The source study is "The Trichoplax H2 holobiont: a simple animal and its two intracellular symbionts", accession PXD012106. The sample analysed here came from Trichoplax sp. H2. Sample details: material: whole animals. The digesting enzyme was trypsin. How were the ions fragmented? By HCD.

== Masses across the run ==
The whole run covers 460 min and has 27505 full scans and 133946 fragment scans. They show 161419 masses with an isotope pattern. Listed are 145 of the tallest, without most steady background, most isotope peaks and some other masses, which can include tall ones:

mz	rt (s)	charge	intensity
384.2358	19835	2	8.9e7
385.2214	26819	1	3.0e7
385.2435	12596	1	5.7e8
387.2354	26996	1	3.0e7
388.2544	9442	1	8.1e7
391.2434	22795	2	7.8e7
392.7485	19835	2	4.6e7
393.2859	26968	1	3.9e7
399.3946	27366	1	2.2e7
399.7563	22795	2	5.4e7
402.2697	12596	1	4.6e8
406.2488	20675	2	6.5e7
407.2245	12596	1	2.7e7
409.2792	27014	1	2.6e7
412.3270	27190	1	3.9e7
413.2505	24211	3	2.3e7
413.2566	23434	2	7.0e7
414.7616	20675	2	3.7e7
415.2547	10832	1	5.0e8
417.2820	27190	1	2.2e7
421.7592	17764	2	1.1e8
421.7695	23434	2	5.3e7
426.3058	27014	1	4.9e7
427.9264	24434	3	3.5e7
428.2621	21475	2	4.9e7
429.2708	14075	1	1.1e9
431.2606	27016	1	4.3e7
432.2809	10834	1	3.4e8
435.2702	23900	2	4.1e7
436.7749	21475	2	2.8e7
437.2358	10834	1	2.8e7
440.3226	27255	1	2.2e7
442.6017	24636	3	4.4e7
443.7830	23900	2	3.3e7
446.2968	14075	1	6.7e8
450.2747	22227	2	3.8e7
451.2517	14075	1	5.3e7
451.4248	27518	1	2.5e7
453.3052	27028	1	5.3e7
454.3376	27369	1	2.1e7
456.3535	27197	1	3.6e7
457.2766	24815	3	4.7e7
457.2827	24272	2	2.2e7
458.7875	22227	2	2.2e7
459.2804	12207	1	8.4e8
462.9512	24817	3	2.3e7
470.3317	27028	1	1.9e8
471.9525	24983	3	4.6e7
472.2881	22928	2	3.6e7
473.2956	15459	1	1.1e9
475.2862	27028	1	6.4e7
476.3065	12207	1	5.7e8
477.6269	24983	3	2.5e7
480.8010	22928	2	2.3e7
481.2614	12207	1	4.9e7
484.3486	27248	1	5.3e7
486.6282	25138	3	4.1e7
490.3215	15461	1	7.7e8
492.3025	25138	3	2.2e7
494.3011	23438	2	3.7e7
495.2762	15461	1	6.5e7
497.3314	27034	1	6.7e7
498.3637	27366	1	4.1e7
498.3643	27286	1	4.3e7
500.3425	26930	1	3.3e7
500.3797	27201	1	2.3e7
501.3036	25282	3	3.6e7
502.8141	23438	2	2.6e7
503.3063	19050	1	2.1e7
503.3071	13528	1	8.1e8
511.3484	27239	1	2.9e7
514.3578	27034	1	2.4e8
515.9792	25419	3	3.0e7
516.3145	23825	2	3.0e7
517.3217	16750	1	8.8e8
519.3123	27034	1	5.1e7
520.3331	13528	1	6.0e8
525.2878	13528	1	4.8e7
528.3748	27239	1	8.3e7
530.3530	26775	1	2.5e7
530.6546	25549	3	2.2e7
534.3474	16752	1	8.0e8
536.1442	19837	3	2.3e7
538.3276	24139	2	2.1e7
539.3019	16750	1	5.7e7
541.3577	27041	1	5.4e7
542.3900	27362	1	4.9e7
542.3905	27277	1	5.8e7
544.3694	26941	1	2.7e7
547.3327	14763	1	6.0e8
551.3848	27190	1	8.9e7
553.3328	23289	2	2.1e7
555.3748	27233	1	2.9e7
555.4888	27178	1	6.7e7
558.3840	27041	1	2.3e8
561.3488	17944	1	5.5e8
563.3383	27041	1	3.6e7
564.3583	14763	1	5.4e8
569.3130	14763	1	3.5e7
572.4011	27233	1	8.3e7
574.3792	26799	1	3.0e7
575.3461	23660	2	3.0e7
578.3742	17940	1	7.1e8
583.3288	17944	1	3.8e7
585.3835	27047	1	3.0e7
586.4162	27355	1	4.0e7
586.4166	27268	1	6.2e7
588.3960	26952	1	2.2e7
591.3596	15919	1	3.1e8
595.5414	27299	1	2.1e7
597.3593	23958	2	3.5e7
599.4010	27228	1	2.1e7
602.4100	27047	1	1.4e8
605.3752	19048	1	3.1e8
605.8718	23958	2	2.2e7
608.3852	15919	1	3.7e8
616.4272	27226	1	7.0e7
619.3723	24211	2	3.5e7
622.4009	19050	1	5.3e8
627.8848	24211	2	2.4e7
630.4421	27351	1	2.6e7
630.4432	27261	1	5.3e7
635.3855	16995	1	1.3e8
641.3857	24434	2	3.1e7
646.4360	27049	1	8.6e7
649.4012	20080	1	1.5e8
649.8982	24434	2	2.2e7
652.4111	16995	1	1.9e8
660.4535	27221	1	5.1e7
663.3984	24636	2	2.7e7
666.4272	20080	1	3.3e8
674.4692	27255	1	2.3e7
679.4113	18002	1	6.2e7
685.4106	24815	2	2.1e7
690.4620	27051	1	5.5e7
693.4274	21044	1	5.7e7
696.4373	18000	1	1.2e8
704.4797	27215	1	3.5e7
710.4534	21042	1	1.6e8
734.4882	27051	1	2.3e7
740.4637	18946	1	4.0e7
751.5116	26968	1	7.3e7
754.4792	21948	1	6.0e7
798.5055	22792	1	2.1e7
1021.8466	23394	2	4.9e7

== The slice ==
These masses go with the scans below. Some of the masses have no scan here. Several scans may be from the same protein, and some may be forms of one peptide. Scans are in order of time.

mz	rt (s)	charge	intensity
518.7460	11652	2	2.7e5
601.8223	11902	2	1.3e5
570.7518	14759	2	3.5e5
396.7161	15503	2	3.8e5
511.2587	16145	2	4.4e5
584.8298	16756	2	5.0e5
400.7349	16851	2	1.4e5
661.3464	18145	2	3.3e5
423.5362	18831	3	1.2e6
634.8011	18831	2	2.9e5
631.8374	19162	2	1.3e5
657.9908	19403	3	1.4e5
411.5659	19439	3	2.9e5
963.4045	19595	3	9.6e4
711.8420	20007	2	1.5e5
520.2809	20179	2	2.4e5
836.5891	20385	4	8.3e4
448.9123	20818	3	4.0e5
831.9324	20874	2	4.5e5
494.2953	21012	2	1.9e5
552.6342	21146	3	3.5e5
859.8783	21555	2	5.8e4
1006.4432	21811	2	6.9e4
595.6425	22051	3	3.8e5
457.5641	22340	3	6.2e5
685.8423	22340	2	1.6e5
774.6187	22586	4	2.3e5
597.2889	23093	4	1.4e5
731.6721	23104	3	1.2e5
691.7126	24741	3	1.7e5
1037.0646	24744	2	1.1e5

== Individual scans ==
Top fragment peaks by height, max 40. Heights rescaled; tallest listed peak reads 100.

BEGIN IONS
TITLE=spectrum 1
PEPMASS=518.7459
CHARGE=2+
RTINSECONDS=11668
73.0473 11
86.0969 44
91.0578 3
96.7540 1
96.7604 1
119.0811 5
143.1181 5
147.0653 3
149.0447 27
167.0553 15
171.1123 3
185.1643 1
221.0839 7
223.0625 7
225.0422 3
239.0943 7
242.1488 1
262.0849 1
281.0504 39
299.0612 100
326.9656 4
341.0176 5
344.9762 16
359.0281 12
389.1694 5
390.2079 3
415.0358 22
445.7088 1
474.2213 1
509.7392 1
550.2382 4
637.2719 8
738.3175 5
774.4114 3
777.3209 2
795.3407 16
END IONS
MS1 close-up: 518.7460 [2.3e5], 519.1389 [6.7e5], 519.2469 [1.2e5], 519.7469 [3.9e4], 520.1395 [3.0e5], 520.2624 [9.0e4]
Potential peptides: {"AGIGTSC(+57.02)TNR": "firm, 99%"}
Source protein: Expressed protein (TRIADDRAFT_64428, B3SEM6, Trichoplax adhaerens)
Peak assignments: {"y3": 390.2079, "y4": 550.2382, "y5": 637.2719, "y6": 738.3175, "y7": 795.3407, "b3": 242.1488, "y7-H2O": 777.3209, "y7-H2O^2+": 389.1694, "y8-H2O^2+": 445.7088, "y9-H2O^2+": 474.2213, "precursor-H2O^2+": 509.7392, "immonium L/I": 86.0969}

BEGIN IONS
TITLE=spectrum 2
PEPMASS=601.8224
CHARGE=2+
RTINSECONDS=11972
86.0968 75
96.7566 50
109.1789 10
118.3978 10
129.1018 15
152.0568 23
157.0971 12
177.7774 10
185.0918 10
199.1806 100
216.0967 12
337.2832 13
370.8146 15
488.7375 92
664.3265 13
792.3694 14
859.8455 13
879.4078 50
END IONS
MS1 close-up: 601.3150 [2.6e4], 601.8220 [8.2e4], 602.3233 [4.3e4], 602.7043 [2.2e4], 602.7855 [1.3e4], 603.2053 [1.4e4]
Potential peptides: {"LIPSQSTNSQK": "good, 90%"}
Source protein: GST C-terminal domain-containing protein (TRIADDRAFT_64179, B3S5C4, Trichoplax adhaerens)
Peak assignments: {"y6": 664.3265, "y7": 792.3694, "y8": 879.4078, "y9^2+": 488.7375, "y1-H2O": 129.1018, "a2": 199.1806, "int PS-CO": 157.0971, "int PS": 185.0918, "int SQ": 216.0967, "immonium L/I": 86.0968}

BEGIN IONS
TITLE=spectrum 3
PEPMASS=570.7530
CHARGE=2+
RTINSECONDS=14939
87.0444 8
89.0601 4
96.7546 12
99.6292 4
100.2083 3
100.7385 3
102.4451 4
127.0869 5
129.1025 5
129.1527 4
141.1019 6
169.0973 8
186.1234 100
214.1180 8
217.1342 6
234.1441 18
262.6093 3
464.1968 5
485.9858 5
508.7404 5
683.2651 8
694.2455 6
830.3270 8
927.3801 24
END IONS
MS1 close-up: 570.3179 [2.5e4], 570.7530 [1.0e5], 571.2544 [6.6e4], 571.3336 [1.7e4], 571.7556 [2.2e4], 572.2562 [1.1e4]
Potential peptides: {"NVPFC(+57.02)SSDSK": "good, 90%"}
Source protein: Expressed protein (TRIADDRAFT_64428, B3SEM6, Trichoplax adhaerens)
Peak assignments: {"y2": 234.1441, "y6": 683.2651, "y7": 830.3270, "y8": 927.3801, "y8^2+": 464.1968, "b2": 214.1180, "y1-H2O": 129.1025, "a2": 186.1234, "int PFC(+57.02)SSD": 694.2455}

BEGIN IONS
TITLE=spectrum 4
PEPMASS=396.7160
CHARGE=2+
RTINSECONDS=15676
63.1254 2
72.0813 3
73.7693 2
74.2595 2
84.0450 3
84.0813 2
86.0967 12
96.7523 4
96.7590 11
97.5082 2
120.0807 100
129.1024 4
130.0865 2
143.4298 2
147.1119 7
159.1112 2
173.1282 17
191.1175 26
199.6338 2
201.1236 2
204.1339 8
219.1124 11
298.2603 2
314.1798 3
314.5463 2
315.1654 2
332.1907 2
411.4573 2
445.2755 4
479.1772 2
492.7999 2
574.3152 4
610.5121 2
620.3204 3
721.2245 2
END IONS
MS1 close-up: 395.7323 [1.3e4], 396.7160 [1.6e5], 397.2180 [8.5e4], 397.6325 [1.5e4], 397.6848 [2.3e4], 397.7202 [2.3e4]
Potential peptides: {"FAELQGK": "firm, 99%"}
Source protein: Elongation factor 1-gamma (TRIADDRAFT_63207, B3RJK0, Trichoplax adhaerens)
Peak assignments: {"y1": 147.1119, "y2": 204.1339, "y3": 332.1907, "y4": 445.2755, "y5": 574.3152, "b2": 219.1124, "y1-H2O": 129.1024, "y1-NH3": 130.0865, "y3-NH3": 315.1654, "y6-H2O^2+": 314.1798, "a2": 191.1175, "immonium E-H2O": 84.0450, "immonium K-NH3": 84.0813, "immonium L/I": 86.0967, "immonium F": 120.0807}

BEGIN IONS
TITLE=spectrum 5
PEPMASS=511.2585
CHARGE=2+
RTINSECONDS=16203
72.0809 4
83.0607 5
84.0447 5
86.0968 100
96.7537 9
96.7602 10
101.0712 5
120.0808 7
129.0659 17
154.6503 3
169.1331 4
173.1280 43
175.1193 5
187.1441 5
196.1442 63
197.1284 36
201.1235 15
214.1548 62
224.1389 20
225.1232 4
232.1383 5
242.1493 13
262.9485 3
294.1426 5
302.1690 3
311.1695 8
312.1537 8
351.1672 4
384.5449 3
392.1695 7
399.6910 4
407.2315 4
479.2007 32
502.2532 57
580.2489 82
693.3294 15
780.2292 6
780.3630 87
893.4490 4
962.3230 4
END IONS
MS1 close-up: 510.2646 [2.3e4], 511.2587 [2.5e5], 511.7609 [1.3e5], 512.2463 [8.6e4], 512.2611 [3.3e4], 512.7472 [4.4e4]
Potential peptides: {"QISLTSC(+57.02)GR": "firm, 99%"}
Source protein: Expressed protein (TRIADDRAFT_64428, B3SEM6, Trichoplax adhaerens)
Peak assignments: {"y1": 175.1193, "y2": 232.1383, "y3": 392.1695, "y4": 479.2007, "y5": 580.2489, "y6": 693.3294, "y7": 780.3630, "y8": 893.4490, "b2": 242.1493, "b2-H2O": 224.1389, "b2-NH3": 225.1232, "b3-H2O": 311.1695, "b3-NH3": 312.1537, "a1": 101.0712, "a2": 214.1548, "precursor-H2O^2+": 502.2532, "int IS-CO": 173.1280, "int IS": 201.1235, "int SLT": 302.1690, "immonium Q-NH3": 84.0447, "immonium L/I": 86.0968}

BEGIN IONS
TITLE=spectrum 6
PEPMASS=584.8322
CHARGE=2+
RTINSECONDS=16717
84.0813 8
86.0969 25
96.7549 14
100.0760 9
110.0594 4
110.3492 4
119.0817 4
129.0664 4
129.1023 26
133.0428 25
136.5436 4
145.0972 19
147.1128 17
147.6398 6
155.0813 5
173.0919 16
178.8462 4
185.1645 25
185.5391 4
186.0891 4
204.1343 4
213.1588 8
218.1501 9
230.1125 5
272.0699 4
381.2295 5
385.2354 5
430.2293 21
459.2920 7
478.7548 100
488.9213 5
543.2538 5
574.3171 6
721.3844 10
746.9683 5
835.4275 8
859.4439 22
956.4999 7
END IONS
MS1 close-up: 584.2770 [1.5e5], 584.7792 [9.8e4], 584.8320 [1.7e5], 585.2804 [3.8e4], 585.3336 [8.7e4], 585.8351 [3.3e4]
Potential peptides: {"VLPPGAETISGK": "good, 90%"}
Source protein: SnoaL-like domain-containing protein (TRIADDRAFT_63888, B3RW03, Trichoplax adhaerens)
Peak assignments: {"y1": 147.1128, "y2": 204.1343, "y9": 859.4439, "y9^2+": 430.2293, "y10": 956.4999, "y10^2+": 478.7548, "b2": 213.1588, "y1-H2O": 129.1023, "a2": 185.1645, "int GA": 129.0664, "int PG": 155.0813, "immonium K-NH3": 84.0813, "immonium L/I": 86.0969}
Likely co-fragmented peptide: ATC(+57.02)NFDLQAK, charge 2, m/z 584.28; its peaks: b2 173.0919, y2 218.1501, y4 459.2920, y5 574.3171, y6 721.3844, y7 835.4275

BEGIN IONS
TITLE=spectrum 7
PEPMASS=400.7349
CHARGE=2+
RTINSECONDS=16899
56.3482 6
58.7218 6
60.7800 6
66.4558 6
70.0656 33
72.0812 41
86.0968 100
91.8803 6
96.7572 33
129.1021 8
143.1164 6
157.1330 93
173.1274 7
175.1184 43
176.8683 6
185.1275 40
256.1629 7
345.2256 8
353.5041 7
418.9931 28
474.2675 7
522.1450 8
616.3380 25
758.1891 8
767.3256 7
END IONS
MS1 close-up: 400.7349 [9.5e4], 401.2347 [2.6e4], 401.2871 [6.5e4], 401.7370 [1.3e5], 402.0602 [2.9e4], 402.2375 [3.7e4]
Potential peptides: {"ALAAEGLR": "firm, 98%"}
Source protein: Signal recognition particle subunit SRP72 (TRIADDRAFT_58632, B3S385, Trichoplax adhaerens)
Peak assignments: {"y1": 175.1184, "y3": 345.2256, "y4": 474.2675, "y6": 616.3380, "b2": 185.1275, "b3": 256.1629, "a2": 157.1330, "immonium L/I": 86.0968}

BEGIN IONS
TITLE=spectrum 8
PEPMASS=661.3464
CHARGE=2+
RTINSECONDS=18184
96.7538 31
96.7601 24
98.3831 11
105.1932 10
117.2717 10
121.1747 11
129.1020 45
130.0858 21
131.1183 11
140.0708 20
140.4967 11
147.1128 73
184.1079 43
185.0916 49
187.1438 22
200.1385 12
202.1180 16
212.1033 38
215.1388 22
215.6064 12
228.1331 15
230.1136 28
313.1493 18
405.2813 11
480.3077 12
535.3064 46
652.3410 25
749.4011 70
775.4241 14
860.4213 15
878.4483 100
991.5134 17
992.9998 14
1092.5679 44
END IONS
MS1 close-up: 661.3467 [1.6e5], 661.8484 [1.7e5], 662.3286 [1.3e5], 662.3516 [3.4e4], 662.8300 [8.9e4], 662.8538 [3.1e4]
Potential peptides: {"QTTLEDVTSTVK": "firm, 99%"}
Source protein: Uncharacterized protein (TRIADDRAFT_54292, B3RRM3, Trichoplax adhaerens)
Peak assignments: {"y1": 147.1128, "y5": 535.3064, "y7": 749.4011, "y8": 878.4483, "y9": 991.5134, "y10": 1092.5679, "b2": 230.1136, "y1-H2O": 129.1020, "y1-NH3": 130.0858, "y8-H2O": 860.4213, "b2-H2O": 212.1033, "b3-H2O": 313.1493, "a2": 202.1180, "precursor-H2O^2+": 652.3410, "int TL-CO": 187.1438, "int TL": 215.1388}

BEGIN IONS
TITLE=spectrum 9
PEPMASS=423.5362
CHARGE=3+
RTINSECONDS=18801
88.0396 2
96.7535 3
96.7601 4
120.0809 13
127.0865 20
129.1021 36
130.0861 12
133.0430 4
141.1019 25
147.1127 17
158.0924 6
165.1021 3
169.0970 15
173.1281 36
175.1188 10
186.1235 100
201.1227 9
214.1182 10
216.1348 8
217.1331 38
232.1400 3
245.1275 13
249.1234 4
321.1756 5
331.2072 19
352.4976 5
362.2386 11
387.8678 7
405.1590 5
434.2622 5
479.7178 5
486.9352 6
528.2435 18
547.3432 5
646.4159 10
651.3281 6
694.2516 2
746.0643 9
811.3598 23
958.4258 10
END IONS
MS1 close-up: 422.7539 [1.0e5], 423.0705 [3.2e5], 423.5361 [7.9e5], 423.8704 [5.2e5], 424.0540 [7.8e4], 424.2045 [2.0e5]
Against scan 3, the neutral mass is about 128.10 Da heavier. Recurring here: scan 3's b2. Moved by the same mass, divided by the ion's charge: that scan's y2 to 362.2386 (y3 here), y6 to 811.3598 (y7 here), y7 to 958.4258 (y8 here), y8^2+ to 528.2435 (y9^2+ here).
Potential peptides: {"NVPFC(+57.02)SSDSKK": "firm, 99%"}
Source protein: Expressed protein (TRIADDRAFT_64428, B3SEM6, Trichoplax adhaerens)
Peak assignments: {"y1": 147.1127, "y3": 362.2386, "y6": 651.3281, "y7": 811.3598, "y8": 958.4258, "y8^2+": 479.7178, "y9^2+": 528.2435, "y9^3+": 352.4976, "b2": 214.1182, "y1-H2O": 129.1021, "y1-NH3": 130.0861, "a2": 186.1235, "int SK": 216.1348, "int PF-CO": 217.1331, "int PF": 245.1275, "int PFC(+57.02)": 405.1590, "int PFC(+57.02)SSD": 694.2516, "immonium D": 88.0396, "immonium F": 120.0809, "immonium C(cam)": 133.0430}
Likely co-fragmented peptide: SIVLISSK, charge 2, m/z 423.77; its peaks: b2 201.1227, y3 321.1756, y4 434.2622, y5 547.3432, y6 646.4159

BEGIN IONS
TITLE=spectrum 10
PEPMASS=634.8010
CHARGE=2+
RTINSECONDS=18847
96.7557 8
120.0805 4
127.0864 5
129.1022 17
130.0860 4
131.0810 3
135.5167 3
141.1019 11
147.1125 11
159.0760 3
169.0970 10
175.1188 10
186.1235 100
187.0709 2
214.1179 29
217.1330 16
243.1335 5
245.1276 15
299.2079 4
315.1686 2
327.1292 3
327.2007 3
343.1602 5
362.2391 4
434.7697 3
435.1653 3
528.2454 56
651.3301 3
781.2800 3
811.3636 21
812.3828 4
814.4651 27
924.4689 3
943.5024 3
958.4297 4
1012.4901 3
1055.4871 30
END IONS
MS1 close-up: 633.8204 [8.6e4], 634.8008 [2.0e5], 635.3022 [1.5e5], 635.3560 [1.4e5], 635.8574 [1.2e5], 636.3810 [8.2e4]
Same neutral mass as scan 9, in a different charge state. Shared peaks include that scan's b2, y1, y3, y6, y7, y8 and y9^2+.
Potential peptides: {"NVPFC(+57.02)SSDSKK": "firm, 99%"}
Source protein: Expressed protein (TRIADDRAFT_64428, B3SEM6, Trichoplax adhaerens)
Peak assignments: {"y1": 147.1125, "y3": 362.2391, "y6": 651.3301, "y7": 811.3636, "y8": 958.4297, "y9": 1055.4871, "y9^2+": 528.2454, "b2": 214.1179, "y1-H2O": 129.1022, "y1-NH3": 130.0860, "a2": 186.1235, "int PF-CO": 217.1330, "int PF": 245.1276, "immonium F": 120.0805}

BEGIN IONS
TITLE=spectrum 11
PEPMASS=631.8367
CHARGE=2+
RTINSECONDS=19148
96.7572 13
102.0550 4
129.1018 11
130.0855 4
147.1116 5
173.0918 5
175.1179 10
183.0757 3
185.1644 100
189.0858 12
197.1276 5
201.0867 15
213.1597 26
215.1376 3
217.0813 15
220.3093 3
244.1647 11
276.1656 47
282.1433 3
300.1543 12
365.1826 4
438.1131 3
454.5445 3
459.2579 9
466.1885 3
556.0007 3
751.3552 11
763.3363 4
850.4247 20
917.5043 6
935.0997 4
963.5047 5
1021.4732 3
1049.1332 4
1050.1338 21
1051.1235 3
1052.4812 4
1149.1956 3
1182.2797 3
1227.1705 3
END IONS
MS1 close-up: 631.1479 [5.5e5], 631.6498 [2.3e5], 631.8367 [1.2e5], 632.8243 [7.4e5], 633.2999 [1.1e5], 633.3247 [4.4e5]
Potential peptides: {"EAVIVGSEFSPK": "firm, 99%"}
Source protein: WASH complex subunit strumpellin (TRIADDRAFT_27621, B3S1C5, Trichoplax adhaerens)
Peak assignments: {"y1": 147.1116, "y2": 244.1647, "y7": 751.3552, "y8": 850.4247, "y9": 963.5047, "b2": 201.0867, "b3": 300.1543, "y1-H2O": 129.1018, "y1-NH3": 130.0855, "b2-H2O": 183.0757, "b3-H2O": 282.1433, "a1": 102.0550, "a2": 173.0918}

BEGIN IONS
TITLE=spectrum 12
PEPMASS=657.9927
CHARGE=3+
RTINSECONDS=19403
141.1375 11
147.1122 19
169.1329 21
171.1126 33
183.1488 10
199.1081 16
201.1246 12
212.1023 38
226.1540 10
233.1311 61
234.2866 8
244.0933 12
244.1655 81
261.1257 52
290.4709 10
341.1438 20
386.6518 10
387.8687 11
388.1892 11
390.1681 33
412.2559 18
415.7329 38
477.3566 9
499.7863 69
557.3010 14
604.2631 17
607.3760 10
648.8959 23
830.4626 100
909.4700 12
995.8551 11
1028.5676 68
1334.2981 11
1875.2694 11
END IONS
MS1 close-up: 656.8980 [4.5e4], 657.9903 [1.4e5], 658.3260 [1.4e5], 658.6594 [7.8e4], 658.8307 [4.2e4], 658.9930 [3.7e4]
Potential peptides: {"M(+15.99)IEVDPNEPTPEESKLK": "good, 85%"}
Source protein: Kinase (TRIADDRAFT_27232, B3RYT3, Trichoplax adhaerens)
Peak assignments: {"y1": 147.1122, "y7": 830.4626, "y7^2+": 415.7329, "y9": 1028.5676, "b2": 261.1257, "b3": 390.1681, "b5": 604.2631, "a2": 233.1311, "int PT-CO": 171.1126, "int PT": 199.1081, "int PN": 212.1023, "int NE": 244.0933, "int PNE": 341.1438}

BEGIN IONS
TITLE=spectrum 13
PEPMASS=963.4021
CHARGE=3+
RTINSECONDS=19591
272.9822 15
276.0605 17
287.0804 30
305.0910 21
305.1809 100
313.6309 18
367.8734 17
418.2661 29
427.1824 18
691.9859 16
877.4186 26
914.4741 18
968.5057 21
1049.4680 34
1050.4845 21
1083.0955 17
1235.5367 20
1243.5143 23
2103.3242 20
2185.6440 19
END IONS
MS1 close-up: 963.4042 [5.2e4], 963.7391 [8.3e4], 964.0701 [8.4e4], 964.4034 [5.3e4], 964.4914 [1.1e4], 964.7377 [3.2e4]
Potential peptides: {"GSC(+57.02)VSNNKLC(+57.02)DLTDDC(+57.02)GDNTDEIGTK": "tentative, 60%"}
Source protein: MAM and LDL-receptor class A domain-containing protein 1 (TRIADDRAFT_59472, B3S5T8, Trichoplax adhaerens), if the peptide is right
Peak assignments: {"y3": 305.1809, "y4": 418.2661, "y8": 877.4186, "y10": 1049.4680, "b3": 305.0910, "b11": 1235.5367, "b3-H2O": 287.0804}

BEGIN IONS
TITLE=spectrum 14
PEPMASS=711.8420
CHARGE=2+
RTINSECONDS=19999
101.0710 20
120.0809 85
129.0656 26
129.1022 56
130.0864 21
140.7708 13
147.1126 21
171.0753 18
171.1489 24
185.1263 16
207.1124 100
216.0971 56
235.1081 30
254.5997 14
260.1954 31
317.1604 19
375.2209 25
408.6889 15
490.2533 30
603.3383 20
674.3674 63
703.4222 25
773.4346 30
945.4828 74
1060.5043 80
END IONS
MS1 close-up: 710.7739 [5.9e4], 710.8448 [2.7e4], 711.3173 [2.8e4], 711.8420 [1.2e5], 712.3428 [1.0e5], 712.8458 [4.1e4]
Potential peptides: {"GASFDGDVAIDDLK": "firm, 99%"}
Source protein: MAM and LDL-receptor class A domain-containing protein 1 (TRIADDRAFT_59472, B3S5T8, Trichoplax adhaerens)
Peak assignments: {"y1": 147.1126, "y2": 260.1954, "y3": 375.2209, "y4": 490.2533, "y5": 603.3383, "y6": 674.3674, "y7": 773.4346, "y9": 945.4828, "y10": 1060.5043, "b2": 129.0656, "b3": 216.0971, "y1-H2O": 129.1022, "y1-NH3": 130.0864, "a2": 101.0710, "int AI": 185.1263, "int SF-CO": 207.1124, "int SF": 235.1081, "immonium F": 120.0809}

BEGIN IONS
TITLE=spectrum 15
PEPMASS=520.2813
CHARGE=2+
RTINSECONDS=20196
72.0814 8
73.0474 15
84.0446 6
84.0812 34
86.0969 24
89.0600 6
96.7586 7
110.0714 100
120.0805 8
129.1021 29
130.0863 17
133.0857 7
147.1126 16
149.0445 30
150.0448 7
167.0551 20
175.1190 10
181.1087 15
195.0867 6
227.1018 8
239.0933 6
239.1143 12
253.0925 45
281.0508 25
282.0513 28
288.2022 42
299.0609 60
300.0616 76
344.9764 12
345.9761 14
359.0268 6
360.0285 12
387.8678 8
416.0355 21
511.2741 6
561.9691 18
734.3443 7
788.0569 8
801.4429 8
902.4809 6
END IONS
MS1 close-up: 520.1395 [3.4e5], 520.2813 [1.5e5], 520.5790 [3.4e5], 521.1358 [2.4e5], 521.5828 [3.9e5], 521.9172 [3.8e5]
Potential peptides: {"HTIAVDDIR": "firm, 99%"}
Source protein: MAM and LDL-receptor class A domain-containing protein 1 (TRIADDRAFT_59472, B3S5T8, Trichoplax adhaerens)
Peak assignments: {"y1": 175.1190, "y2": 288.2022, "y7": 801.4429, "y8": 902.4809, "b2": 239.1143, "b7-H2O": 734.3443, "precursor-H2O^2+": 511.2741, "immonium V": 72.0814, "immonium L/I": 86.0969, "immonium H": 110.0714}

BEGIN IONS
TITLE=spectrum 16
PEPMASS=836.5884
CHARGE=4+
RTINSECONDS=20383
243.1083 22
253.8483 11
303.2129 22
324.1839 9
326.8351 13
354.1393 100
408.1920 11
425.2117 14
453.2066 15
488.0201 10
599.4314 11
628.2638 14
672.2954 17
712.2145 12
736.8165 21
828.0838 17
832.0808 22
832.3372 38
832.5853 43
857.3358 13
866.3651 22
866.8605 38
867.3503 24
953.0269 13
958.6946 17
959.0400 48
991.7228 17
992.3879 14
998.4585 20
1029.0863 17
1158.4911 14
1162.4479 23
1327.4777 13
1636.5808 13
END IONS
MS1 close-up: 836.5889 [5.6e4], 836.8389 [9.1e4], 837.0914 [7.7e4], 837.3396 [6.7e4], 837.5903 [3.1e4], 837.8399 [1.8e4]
Potential peptides: {"QNQVC(+57.02)DFKTDC(+57.02)TDGSDEANC(+57.02)GTC(+57.02)TFEKR": "good, 90%"}
Source protein: MAM and LDL-receptor class A domain-containing protein 1 (TRIADDRAFT_59472, B3S5T8, Trichoplax adhaerens)
Peak assignments: {"y2": 303.2129, "y8": 998.4585, "y9": 1158.4911, "y11^2+": 672.2954, "y12^2+": 736.8165, "y15^2+": 866.3651, "y20^2+": 1162.4479, "y24^3+": 958.6946, "y25^3+": 991.7228, "b2": 243.1083, "y10-NH3^2+": 628.2638, "y15-H2O^2+": 857.3358, "b3-NH3": 354.1393, "b4-NH3": 453.2066, "b17-NH3^2+": 992.3879, "precursor-H2O^4+": 832.0808, "precursor-NH3^4+": 832.3372, "precursor-NH3^4+ isotope": 832.5853, "y15^2+ isotope": 866.8605}

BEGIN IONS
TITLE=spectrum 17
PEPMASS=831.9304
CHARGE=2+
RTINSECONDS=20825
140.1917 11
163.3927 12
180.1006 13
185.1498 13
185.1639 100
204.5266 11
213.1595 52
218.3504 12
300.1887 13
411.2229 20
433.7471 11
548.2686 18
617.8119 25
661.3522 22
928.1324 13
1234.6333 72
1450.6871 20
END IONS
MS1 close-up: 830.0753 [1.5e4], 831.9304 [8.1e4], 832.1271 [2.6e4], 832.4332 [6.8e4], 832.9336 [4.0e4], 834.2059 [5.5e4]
Potential peptides: {"VISEPTEFVLGETNK": "good, 90%"}
Source protein: Elongation factor 1-gamma (TRIADDRAFT_63207, B3RJK0, Trichoplax adhaerens)
Peak assignments: {"y5": 548.2686, "y6": 661.3522, "y11": 1234.6333, "y11^2+": 617.8119, "y13": 1450.6871, "b2": 213.1595, "b3": 300.1887, "b4-H2O": 411.2229, "a2": 185.1639}

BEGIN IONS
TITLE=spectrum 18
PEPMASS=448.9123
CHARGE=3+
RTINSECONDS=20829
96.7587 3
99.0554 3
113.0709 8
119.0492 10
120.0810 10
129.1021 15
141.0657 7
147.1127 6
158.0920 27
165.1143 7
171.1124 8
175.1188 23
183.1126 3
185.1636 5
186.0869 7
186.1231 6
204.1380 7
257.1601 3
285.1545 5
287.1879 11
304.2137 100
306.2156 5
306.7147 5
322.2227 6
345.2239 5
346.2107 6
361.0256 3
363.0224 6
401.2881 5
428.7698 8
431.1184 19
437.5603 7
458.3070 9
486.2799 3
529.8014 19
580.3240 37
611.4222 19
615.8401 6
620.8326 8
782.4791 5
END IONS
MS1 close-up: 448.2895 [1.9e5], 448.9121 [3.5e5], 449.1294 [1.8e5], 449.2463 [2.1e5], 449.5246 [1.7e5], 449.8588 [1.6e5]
Potential peptides: {"NATSDRIELAVR": "firm, 99%"}
Source protein: PDZ domain-containing protein (TRIADDRAFT_64065, B3S229, Trichoplax adhaerens)
Peak assignments: {"y1": 175.1188, "y3": 345.2239, "y4": 458.3070, "y7^2+": 428.7698, "y8^2+": 486.2799, "y9^2+": 529.8014, "y10^2+": 580.3240, "y11^2+": 615.8401, "b2": 186.0869, "y2-NH3": 257.1601, "a2": 158.0920}

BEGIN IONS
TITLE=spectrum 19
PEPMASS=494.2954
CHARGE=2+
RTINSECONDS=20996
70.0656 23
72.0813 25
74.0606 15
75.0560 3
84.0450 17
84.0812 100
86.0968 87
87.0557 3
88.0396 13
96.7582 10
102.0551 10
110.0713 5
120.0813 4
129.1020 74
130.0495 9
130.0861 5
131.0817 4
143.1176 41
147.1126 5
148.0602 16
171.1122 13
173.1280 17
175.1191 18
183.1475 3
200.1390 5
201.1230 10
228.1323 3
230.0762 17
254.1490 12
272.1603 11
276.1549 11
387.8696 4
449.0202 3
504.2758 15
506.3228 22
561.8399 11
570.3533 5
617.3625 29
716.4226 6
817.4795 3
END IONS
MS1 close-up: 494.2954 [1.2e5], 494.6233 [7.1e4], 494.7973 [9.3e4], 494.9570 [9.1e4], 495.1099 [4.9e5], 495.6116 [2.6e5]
Potential peptides: {"GITVLSLER": "firm, 99%"}
Source protein: Choline/carnitine acyltransferase domain-containing protein (TRIADDRAFT_33379, B3SCI6, Trichoplax adhaerens)
Peak assignments: {"y1": 175.1191, "y4": 504.2758, "y5": 617.3625, "y6": 716.4226, "y7": 817.4795, "b2": 171.1122, "b3": 272.1603, "b3-H2O": 254.1490, "a2": 143.1176, "immonium V": 72.0813, "immonium T": 74.0606, "immonium E-H2O": 84.0450, "immonium L/I": 86.0968, "immonium E": 102.0551}

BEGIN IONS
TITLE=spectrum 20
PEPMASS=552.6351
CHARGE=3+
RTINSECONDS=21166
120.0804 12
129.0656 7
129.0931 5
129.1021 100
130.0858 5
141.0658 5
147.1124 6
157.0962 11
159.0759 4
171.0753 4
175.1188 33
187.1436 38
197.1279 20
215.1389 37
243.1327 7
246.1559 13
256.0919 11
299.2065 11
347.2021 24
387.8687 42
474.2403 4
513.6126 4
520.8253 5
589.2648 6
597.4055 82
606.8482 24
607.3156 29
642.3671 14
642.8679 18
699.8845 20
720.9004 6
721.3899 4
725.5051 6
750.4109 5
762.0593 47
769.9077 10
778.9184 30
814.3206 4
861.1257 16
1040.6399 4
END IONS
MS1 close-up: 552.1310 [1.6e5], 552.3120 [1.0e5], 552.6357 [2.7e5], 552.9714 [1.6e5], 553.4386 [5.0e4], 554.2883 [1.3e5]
Potential peptides: {"VGTDAGDSDLKPIIVR": "firm, 99%"}
Source protein: Signal recognition particle subunit SRP72 (TRIADDRAFT_58632, B3S385, Trichoplax adhaerens)
Peak assignments: {"y1": 175.1188, "y5": 597.4055, "y5^2+": 299.2065, "y6": 725.5051, "y9": 1040.6399, "y9^2+": 520.8253, "y11^2+": 606.8482, "y12^2+": 642.3671, "y13^2+": 699.8845, "y14^2+": 750.4109, "y15^2+": 778.9184, "b2": 157.0962, "y15-H2O^2+": 769.9077, "a2": 129.1021, "int AG": 129.0656, "int GT-H2O": 141.0658, "int GT": 159.0759, "y12^2+ isotope": 642.8679}

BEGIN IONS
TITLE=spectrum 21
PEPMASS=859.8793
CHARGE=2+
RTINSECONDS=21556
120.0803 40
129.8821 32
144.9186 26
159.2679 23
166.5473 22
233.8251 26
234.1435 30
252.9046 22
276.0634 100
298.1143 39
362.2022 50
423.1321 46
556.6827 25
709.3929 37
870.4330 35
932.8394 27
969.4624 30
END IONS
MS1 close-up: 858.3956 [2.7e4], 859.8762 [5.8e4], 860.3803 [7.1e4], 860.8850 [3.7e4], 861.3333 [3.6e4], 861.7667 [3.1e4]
Potential peptides: {"C(+57.02)DFEQGLC(+57.02)TFVQSK": "good, 90%"}
Source protein: MAM and LDL-receptor class A domain-containing protein 1 (TRIADDRAFT_59472, B3S5T8, Trichoplax adhaerens)
Peak assignments: {"y2": 234.1435, "y3": 362.2022, "y6": 709.3929, "b2": 276.0634, "b3": 423.1321, "immonium F": 120.0803}

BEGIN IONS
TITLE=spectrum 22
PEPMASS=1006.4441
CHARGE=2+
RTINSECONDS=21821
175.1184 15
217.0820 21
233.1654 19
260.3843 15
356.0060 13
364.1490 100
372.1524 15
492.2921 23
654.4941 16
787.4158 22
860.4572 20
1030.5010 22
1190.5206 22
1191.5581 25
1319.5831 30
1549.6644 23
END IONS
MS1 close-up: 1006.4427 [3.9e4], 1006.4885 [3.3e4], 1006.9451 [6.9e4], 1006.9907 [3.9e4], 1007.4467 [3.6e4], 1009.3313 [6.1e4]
Potential peptides: {"SEFVTEEC(+57.02)GGEGTHGFLR": "firm, 99%"}
Source protein: SnoaL-like domain-containing protein (TRIADDRAFT_63888, B3RW03, Trichoplax adhaerens)
Peak assignments: {"y1": 175.1184, "y4": 492.2921, "y7": 787.4158, "y10": 1030.5010, "y11": 1190.5206, "y12": 1319.5831, "y14": 1549.6644, "b2": 217.0820, "b3": 364.1490}

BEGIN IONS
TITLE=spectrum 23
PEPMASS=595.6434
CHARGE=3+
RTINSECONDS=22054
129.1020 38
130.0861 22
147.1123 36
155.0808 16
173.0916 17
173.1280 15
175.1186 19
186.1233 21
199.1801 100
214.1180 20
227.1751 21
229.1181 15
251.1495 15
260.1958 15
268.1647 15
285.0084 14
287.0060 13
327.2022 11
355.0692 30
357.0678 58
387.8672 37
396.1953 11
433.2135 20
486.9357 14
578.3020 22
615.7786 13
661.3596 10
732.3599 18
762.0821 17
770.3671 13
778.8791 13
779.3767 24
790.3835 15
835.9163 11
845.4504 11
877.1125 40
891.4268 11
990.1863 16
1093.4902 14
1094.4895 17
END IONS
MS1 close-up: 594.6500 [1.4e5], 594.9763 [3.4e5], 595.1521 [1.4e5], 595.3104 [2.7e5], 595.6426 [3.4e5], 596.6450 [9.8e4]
Potential peptides: {"VAIDEANQVLDAIGNSR": "good, 90%"}
Source protein: PDZ domain-containing protein (TRIADDRAFT_24172, B3RV62, Trichoplax adhaerens)
Peak assignments: {"y1": 175.1186, "y4": 433.2135, "y7": 732.3599, "y8": 845.4504}

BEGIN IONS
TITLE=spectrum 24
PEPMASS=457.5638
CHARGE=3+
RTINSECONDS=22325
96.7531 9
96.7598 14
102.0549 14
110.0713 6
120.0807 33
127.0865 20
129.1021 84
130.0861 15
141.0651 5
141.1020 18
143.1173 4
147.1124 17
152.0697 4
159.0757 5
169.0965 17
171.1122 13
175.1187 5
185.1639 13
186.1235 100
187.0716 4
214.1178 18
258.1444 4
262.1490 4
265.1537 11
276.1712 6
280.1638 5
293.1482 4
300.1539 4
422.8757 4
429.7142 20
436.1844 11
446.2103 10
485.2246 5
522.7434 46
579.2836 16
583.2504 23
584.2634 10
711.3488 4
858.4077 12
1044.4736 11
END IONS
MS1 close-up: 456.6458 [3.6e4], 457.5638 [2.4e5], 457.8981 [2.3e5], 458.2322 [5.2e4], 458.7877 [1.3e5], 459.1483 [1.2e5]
Potential peptides: {"NVIGEFKFC(+57.02)EK": "firm, 99%"}
Source protein: Elongation factor 1-gamma (TRIADDRAFT_63207, B3RJK0, Trichoplax adhaerens)
Peak assignments: {"y1": 147.1124, "y3": 436.1844, "y4": 583.2504, "y5": 711.3488, "y6": 858.4077, "y6^2+": 429.7142, "y8": 1044.4736, "y8^2+": 522.7434, "y9^2+": 579.2836, "b2": 214.1178, "y1-H2O": 129.1021, "y1-NH3": 130.0861, "y2-H2O": 258.1444, "y7-H2O^2+": 485.2246, "a2": 186.1235, "int IG-CO": 143.1173, "int GE-CO": 159.0757, "int IG": 171.1122, "int GE": 187.0716, "int FK": 276.1712, "int IGE": 300.1539, "immonium E": 102.0549, "immonium F": 120.0807}

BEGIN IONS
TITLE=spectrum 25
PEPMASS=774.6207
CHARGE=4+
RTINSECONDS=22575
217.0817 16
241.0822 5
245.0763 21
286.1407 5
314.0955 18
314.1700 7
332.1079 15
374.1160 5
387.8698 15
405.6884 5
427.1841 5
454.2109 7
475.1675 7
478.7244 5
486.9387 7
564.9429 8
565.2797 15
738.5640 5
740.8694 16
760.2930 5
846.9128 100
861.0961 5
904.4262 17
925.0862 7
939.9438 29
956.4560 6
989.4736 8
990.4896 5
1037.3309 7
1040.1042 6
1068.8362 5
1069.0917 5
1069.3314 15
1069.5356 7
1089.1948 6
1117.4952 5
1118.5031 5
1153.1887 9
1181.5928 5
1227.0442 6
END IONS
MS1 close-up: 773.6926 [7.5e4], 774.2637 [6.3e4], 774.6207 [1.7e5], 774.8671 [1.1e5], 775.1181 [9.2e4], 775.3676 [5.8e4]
Potential peptides: {"VVDESITDEEVADPDGELDKLQKDC(+57.02)FK isolated at M+1": "good, 90%"}
Source protein: SCP domain-containing protein (TRIADDRAFT_63799, B3RTD2, Trichoplax adhaerens)
Peak assignments: {"y3": 454.2109, "y9": 1181.5928, "y12^2+": 740.8694, "y14^2+": 846.9128, "y14^3+": 564.9429, "y15^2+": 904.4262, "y16^2+": 939.9438, "y17^2+": 989.4736, "b3": 314.1700, "b10": 1117.4952, "int ES": 217.0817, "int DE": 245.0763, "int VAD": 286.1407, "int DES-H2O": 314.0955, "int DES": 332.1079, "int DEE": 374.1160, "int TDEE": 475.1675, "y14^3+ isotope": 565.2797, "b10 isotope": 1118.5031}

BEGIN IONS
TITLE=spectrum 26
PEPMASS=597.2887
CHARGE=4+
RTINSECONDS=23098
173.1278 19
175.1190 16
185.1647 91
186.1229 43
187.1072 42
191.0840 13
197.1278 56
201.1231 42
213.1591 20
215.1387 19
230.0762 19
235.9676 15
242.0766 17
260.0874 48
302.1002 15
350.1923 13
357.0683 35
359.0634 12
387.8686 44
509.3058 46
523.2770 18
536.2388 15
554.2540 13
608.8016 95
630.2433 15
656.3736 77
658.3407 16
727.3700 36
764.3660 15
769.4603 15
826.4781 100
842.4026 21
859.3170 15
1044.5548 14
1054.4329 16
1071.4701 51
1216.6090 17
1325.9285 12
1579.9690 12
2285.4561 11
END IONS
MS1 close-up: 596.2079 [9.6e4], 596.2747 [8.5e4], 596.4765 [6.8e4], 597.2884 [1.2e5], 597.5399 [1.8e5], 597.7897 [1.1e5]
Potential peptides: {"VIRNDEDNDVGDSMGIFSFKK": "firm, 99%"}
Source protein: SCP domain-containing protein (TRIADDRAFT_63799, B3RTD2, Trichoplax adhaerens)
Peak assignments: {"y4": 509.3058, "y5": 656.3736, "y6": 769.4603, "y7": 826.4781, "y9": 1044.5548, "y11": 1216.6090, "y11^2+": 608.8016, "y12^2+": 658.3407, "b2": 213.1591, "b6": 727.3700, "b7": 842.4026, "b9": 1071.4701, "b9^2+": 536.2388, "y14-NH3^2+": 764.3660, "b9-NH3": 1054.4329, "a2": 185.1647, "int ND": 230.0762, "int GDS-H2O": 242.0766, "int GDS": 260.0874}

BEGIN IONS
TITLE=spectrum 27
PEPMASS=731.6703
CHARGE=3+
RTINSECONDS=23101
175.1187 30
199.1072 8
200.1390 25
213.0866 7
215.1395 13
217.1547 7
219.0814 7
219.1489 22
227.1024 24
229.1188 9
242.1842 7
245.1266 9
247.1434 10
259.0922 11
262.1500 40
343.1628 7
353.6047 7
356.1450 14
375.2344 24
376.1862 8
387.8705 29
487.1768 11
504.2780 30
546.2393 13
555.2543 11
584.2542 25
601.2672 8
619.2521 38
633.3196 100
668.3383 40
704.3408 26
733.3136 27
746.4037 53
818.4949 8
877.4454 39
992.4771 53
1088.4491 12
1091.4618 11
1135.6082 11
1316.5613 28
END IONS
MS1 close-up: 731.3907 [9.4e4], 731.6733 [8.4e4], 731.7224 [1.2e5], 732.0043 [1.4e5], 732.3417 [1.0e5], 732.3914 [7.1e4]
Potential peptides: {"FVEGNADPEEIDMIEELSR": "firm, 99%"}
Source protein: NADH dehydrogenase [ubiquinone] flavoprotein 1, mitochondrial (TRIADDRAFT_28664, B3S4B4, Trichoplax adhaerens)
Peak assignments: {"y1": 175.1187, "y2": 262.1500, "y3": 375.2344, "y4": 504.2780, "y5": 633.3196, "y6": 746.4037, "y7": 877.4454, "y8": 992.4771, "b2": 247.1434, "b3": 376.1862, "b7": 733.3136, "b10": 1088.4491, "b12": 1316.5613, "y2-NH3": 245.1266, "a2": 219.1489, "int PE-CO": 199.1072, "int DP": 213.0866, "int PE": 227.1024, "int VE": 229.1188, "int EE": 259.0922, "int PEE": 356.1450, "int PEEID": 584.2542}

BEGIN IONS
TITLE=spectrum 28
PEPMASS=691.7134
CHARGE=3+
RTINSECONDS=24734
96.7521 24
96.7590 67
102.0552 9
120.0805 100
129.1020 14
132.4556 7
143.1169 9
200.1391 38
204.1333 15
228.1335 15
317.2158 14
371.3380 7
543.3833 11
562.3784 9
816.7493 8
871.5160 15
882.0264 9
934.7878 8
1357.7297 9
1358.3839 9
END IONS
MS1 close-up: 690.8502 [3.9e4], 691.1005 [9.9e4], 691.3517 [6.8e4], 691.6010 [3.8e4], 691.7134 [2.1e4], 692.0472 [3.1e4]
Potential peptides: {"NLEATELFNGIEQALILGK": "good, 90%"}
Source protein: Uncharacterized protein (TRIADDRAFT_59901, B3S6R7, Trichoplax adhaerens)
Peak assignments: {"y2": 204.1333, "y3": 317.2158, "y5": 543.3833, "y8": 871.5160, "b2": 228.1335, "y1-H2O": 129.1020, "a2": 200.1391, "immonium E": 102.0552, "immonium F": 120.0805}

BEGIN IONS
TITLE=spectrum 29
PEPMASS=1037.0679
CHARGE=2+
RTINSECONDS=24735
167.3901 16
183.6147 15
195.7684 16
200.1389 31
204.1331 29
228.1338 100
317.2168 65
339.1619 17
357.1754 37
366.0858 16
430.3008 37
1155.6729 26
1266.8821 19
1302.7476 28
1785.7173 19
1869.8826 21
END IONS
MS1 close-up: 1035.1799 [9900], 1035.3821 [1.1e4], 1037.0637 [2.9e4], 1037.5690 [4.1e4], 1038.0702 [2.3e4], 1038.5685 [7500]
Same neutral mass as scan 28, in a different charge state and at about the same time. Recurring here: scan 28's b2, y2 and y3.
Potential peptides: {"NLEATELFNGIEQALILGK": "good, 90%"}
Source protein: Uncharacterized protein (TRIADDRAFT_59901, B3S6R7, Trichoplax adhaerens)
Peak assignments: {"y2": 204.1331, "y3": 317.2168, "y4": 430.3008, "y11": 1155.6729, "y12": 1302.7476, "b2": 228.1338, "b3": 357.1754, "b3-H2O": 339.1619, "a2": 200.1389}

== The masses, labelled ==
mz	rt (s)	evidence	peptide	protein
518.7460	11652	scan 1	AGIGTSC(+57.02)TNR	Expressed protein (B3SEM6)
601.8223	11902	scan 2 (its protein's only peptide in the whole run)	LIPSQSTNSQK	GST C-terminal domain-containing protein (B3S5C4) (rests on one peptide)
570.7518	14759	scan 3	NVPFC(+57.02)SSDSK	Expressed protein (B3SEM6)
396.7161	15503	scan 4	FAELQGK	Elongation factor 1-gamma (B3RJK0)
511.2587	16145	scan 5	QISLTSC(+57.02)GR	Expressed protein (B3SEM6)
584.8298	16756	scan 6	VLPPGAETISGK	SnoaL-like domain-containing protein (B3RW03)
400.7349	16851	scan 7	ALAAEGLR	Signal recognition particle subunit SRP72 (B3S385)
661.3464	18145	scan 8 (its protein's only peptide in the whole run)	QTTLEDVTSTVK	Uncharacterized protein (B3RRM3) (rests on one peptide)
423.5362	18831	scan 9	NVPFC(+57.02)SSDSKK	Expressed protein (B3SEM6)
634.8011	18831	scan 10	NVPFC(+57.02)SSDSKK	Expressed protein (B3SEM6)
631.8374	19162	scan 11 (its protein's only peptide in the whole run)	EAVIVGSEFSPK	WASH complex subunit strumpellin (B3S1C5) (rests on one peptide)
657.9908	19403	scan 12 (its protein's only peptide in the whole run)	M(+15.99)IEVDPNEPTPEESKLK	Kinase (B3RYT3) (rests on one peptide)
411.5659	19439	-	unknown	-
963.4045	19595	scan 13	GSC(+57.02)VSNNKLC(+57.02)DLTDDC(+57.02)GDNTDEIGTK (uncertain)	MAM and LDL-receptor class A domain-containing protein 1 (B3S5T8), if the peptide is right
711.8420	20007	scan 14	GASFDGDVAIDDLK	MAM and LDL-receptor class A domain-containing protein 1 (B3S5T8)
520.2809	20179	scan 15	HTIAVDDIR	MAM and LDL-receptor class A domain-containing protein 1 (B3S5T8)
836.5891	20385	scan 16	QNQVC(+57.02)DFKTDC(+57.02)TDGSDEANC(+57.02)GTC(+57.02)TFEKR	MAM and LDL-receptor class A domain-containing protein 1 (B3S5T8)
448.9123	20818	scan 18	NATSDRIELAVR	PDZ domain-containing protein (B3S229)
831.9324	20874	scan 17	VISEPTEFVLGETNK	Elongation factor 1-gamma (B3RJK0)
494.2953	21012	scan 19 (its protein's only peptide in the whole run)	GITVLSLER	Choline/carnitine acyltransferase domain-containing protein (B3SCI6) (rests on one peptide)
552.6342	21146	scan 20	VGTDAGDSDLKPIIVR	Signal recognition particle subunit SRP72 (B3S385)
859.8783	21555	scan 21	C(+57.02)DFEQGLC(+57.02)TFVQSK	MAM and LDL-receptor class A domain-containing protein 1 (B3S5T8)
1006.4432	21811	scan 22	SEFVTEEC(+57.02)GGEGTHGFLR	SnoaL-like domain-containing protein (B3RW03)
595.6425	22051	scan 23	VAIDEANQVLDAIGNSR	PDZ domain-containing protein (B3RV62)
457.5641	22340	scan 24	NVIGEFKFC(+57.02)EK	Elongation factor 1-gamma (B3RJK0)
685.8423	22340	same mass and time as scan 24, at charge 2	NVIGEFKFC(+57.02)EK	Elongation factor 1-gamma (B3RJK0)
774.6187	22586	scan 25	VVDESITDEEVADPDGELDKLQKDC(+57.02)FK isolated at M+1	SCP domain-containing protein (B3RTD2)
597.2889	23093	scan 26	VIRNDEDNDVGDSMGIFSFKK	SCP domain-containing protein (B3RTD2)
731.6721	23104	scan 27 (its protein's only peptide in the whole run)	FVEGNADPEEIDMIEELSR	NADH dehydrogenase [ubiquinone] flavoprotein 1, mitochondrial (B3S4B4) (rests on one peptide)
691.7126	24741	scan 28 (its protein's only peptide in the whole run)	NLEATELFNGIEQALILGK	Uncharacterized protein (B3S6R7) (rests on one peptide)
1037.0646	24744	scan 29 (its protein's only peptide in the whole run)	NLEATELFNGIEQALILGK	Uncharacterized protein (B3S6R7) (rests on one peptide)

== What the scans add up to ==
- Scans 1, 3, 5, 9 and 10: 4 peptides of Expressed protein (TRIADDRAFT_64428, B3SEM6, Trichoplax adhaerens). These scans cover residues 138-146, 191-200 and 208-218 of its 285 residues.
- Scans 4, 17 and 24: 3 peptides of Elongation factor 1-gamma (TRIADDRAFT_63207, B3RJK0, Trichoplax adhaerens). These scans cover residues 31-45, 217-227 and 236-242 of its 446 residues.
- Scans 6 and 22: 2 peptides of SnoaL-like domain-containing protein (TRIADDRAFT_63888, B3RW03, Trichoplax adhaerens). These scans cover residues 37-48 and 66-83 of its 125 residues.
- Scans 7 and 20: 2 peptides of Signal recognition particle subunit SRP72 (TRIADDRAFT_58632, B3S385, Trichoplax adhaerens). These scans cover residues 255-262 and 481-496 of its 605 residues.
- Scans 14, 15, 16 and 21: 4 peptides of MAM and LDL-receptor class A domain-containing protein 1 (TRIADDRAFT_59472, B3S5T8, Trichoplax adhaerens). These scans cover residues 120-128, 2675-2688, 3686-3713 and 3853-3866 of its 5205 residues. Scan 13 may belong here too.
- Scans 25 and 26: 2 peptides of SCP domain-containing protein (TRIADDRAFT_63799, B3RTD2, Trichoplax adhaerens). These scans cover residues 384-410 and 447-467 of its 550 residues.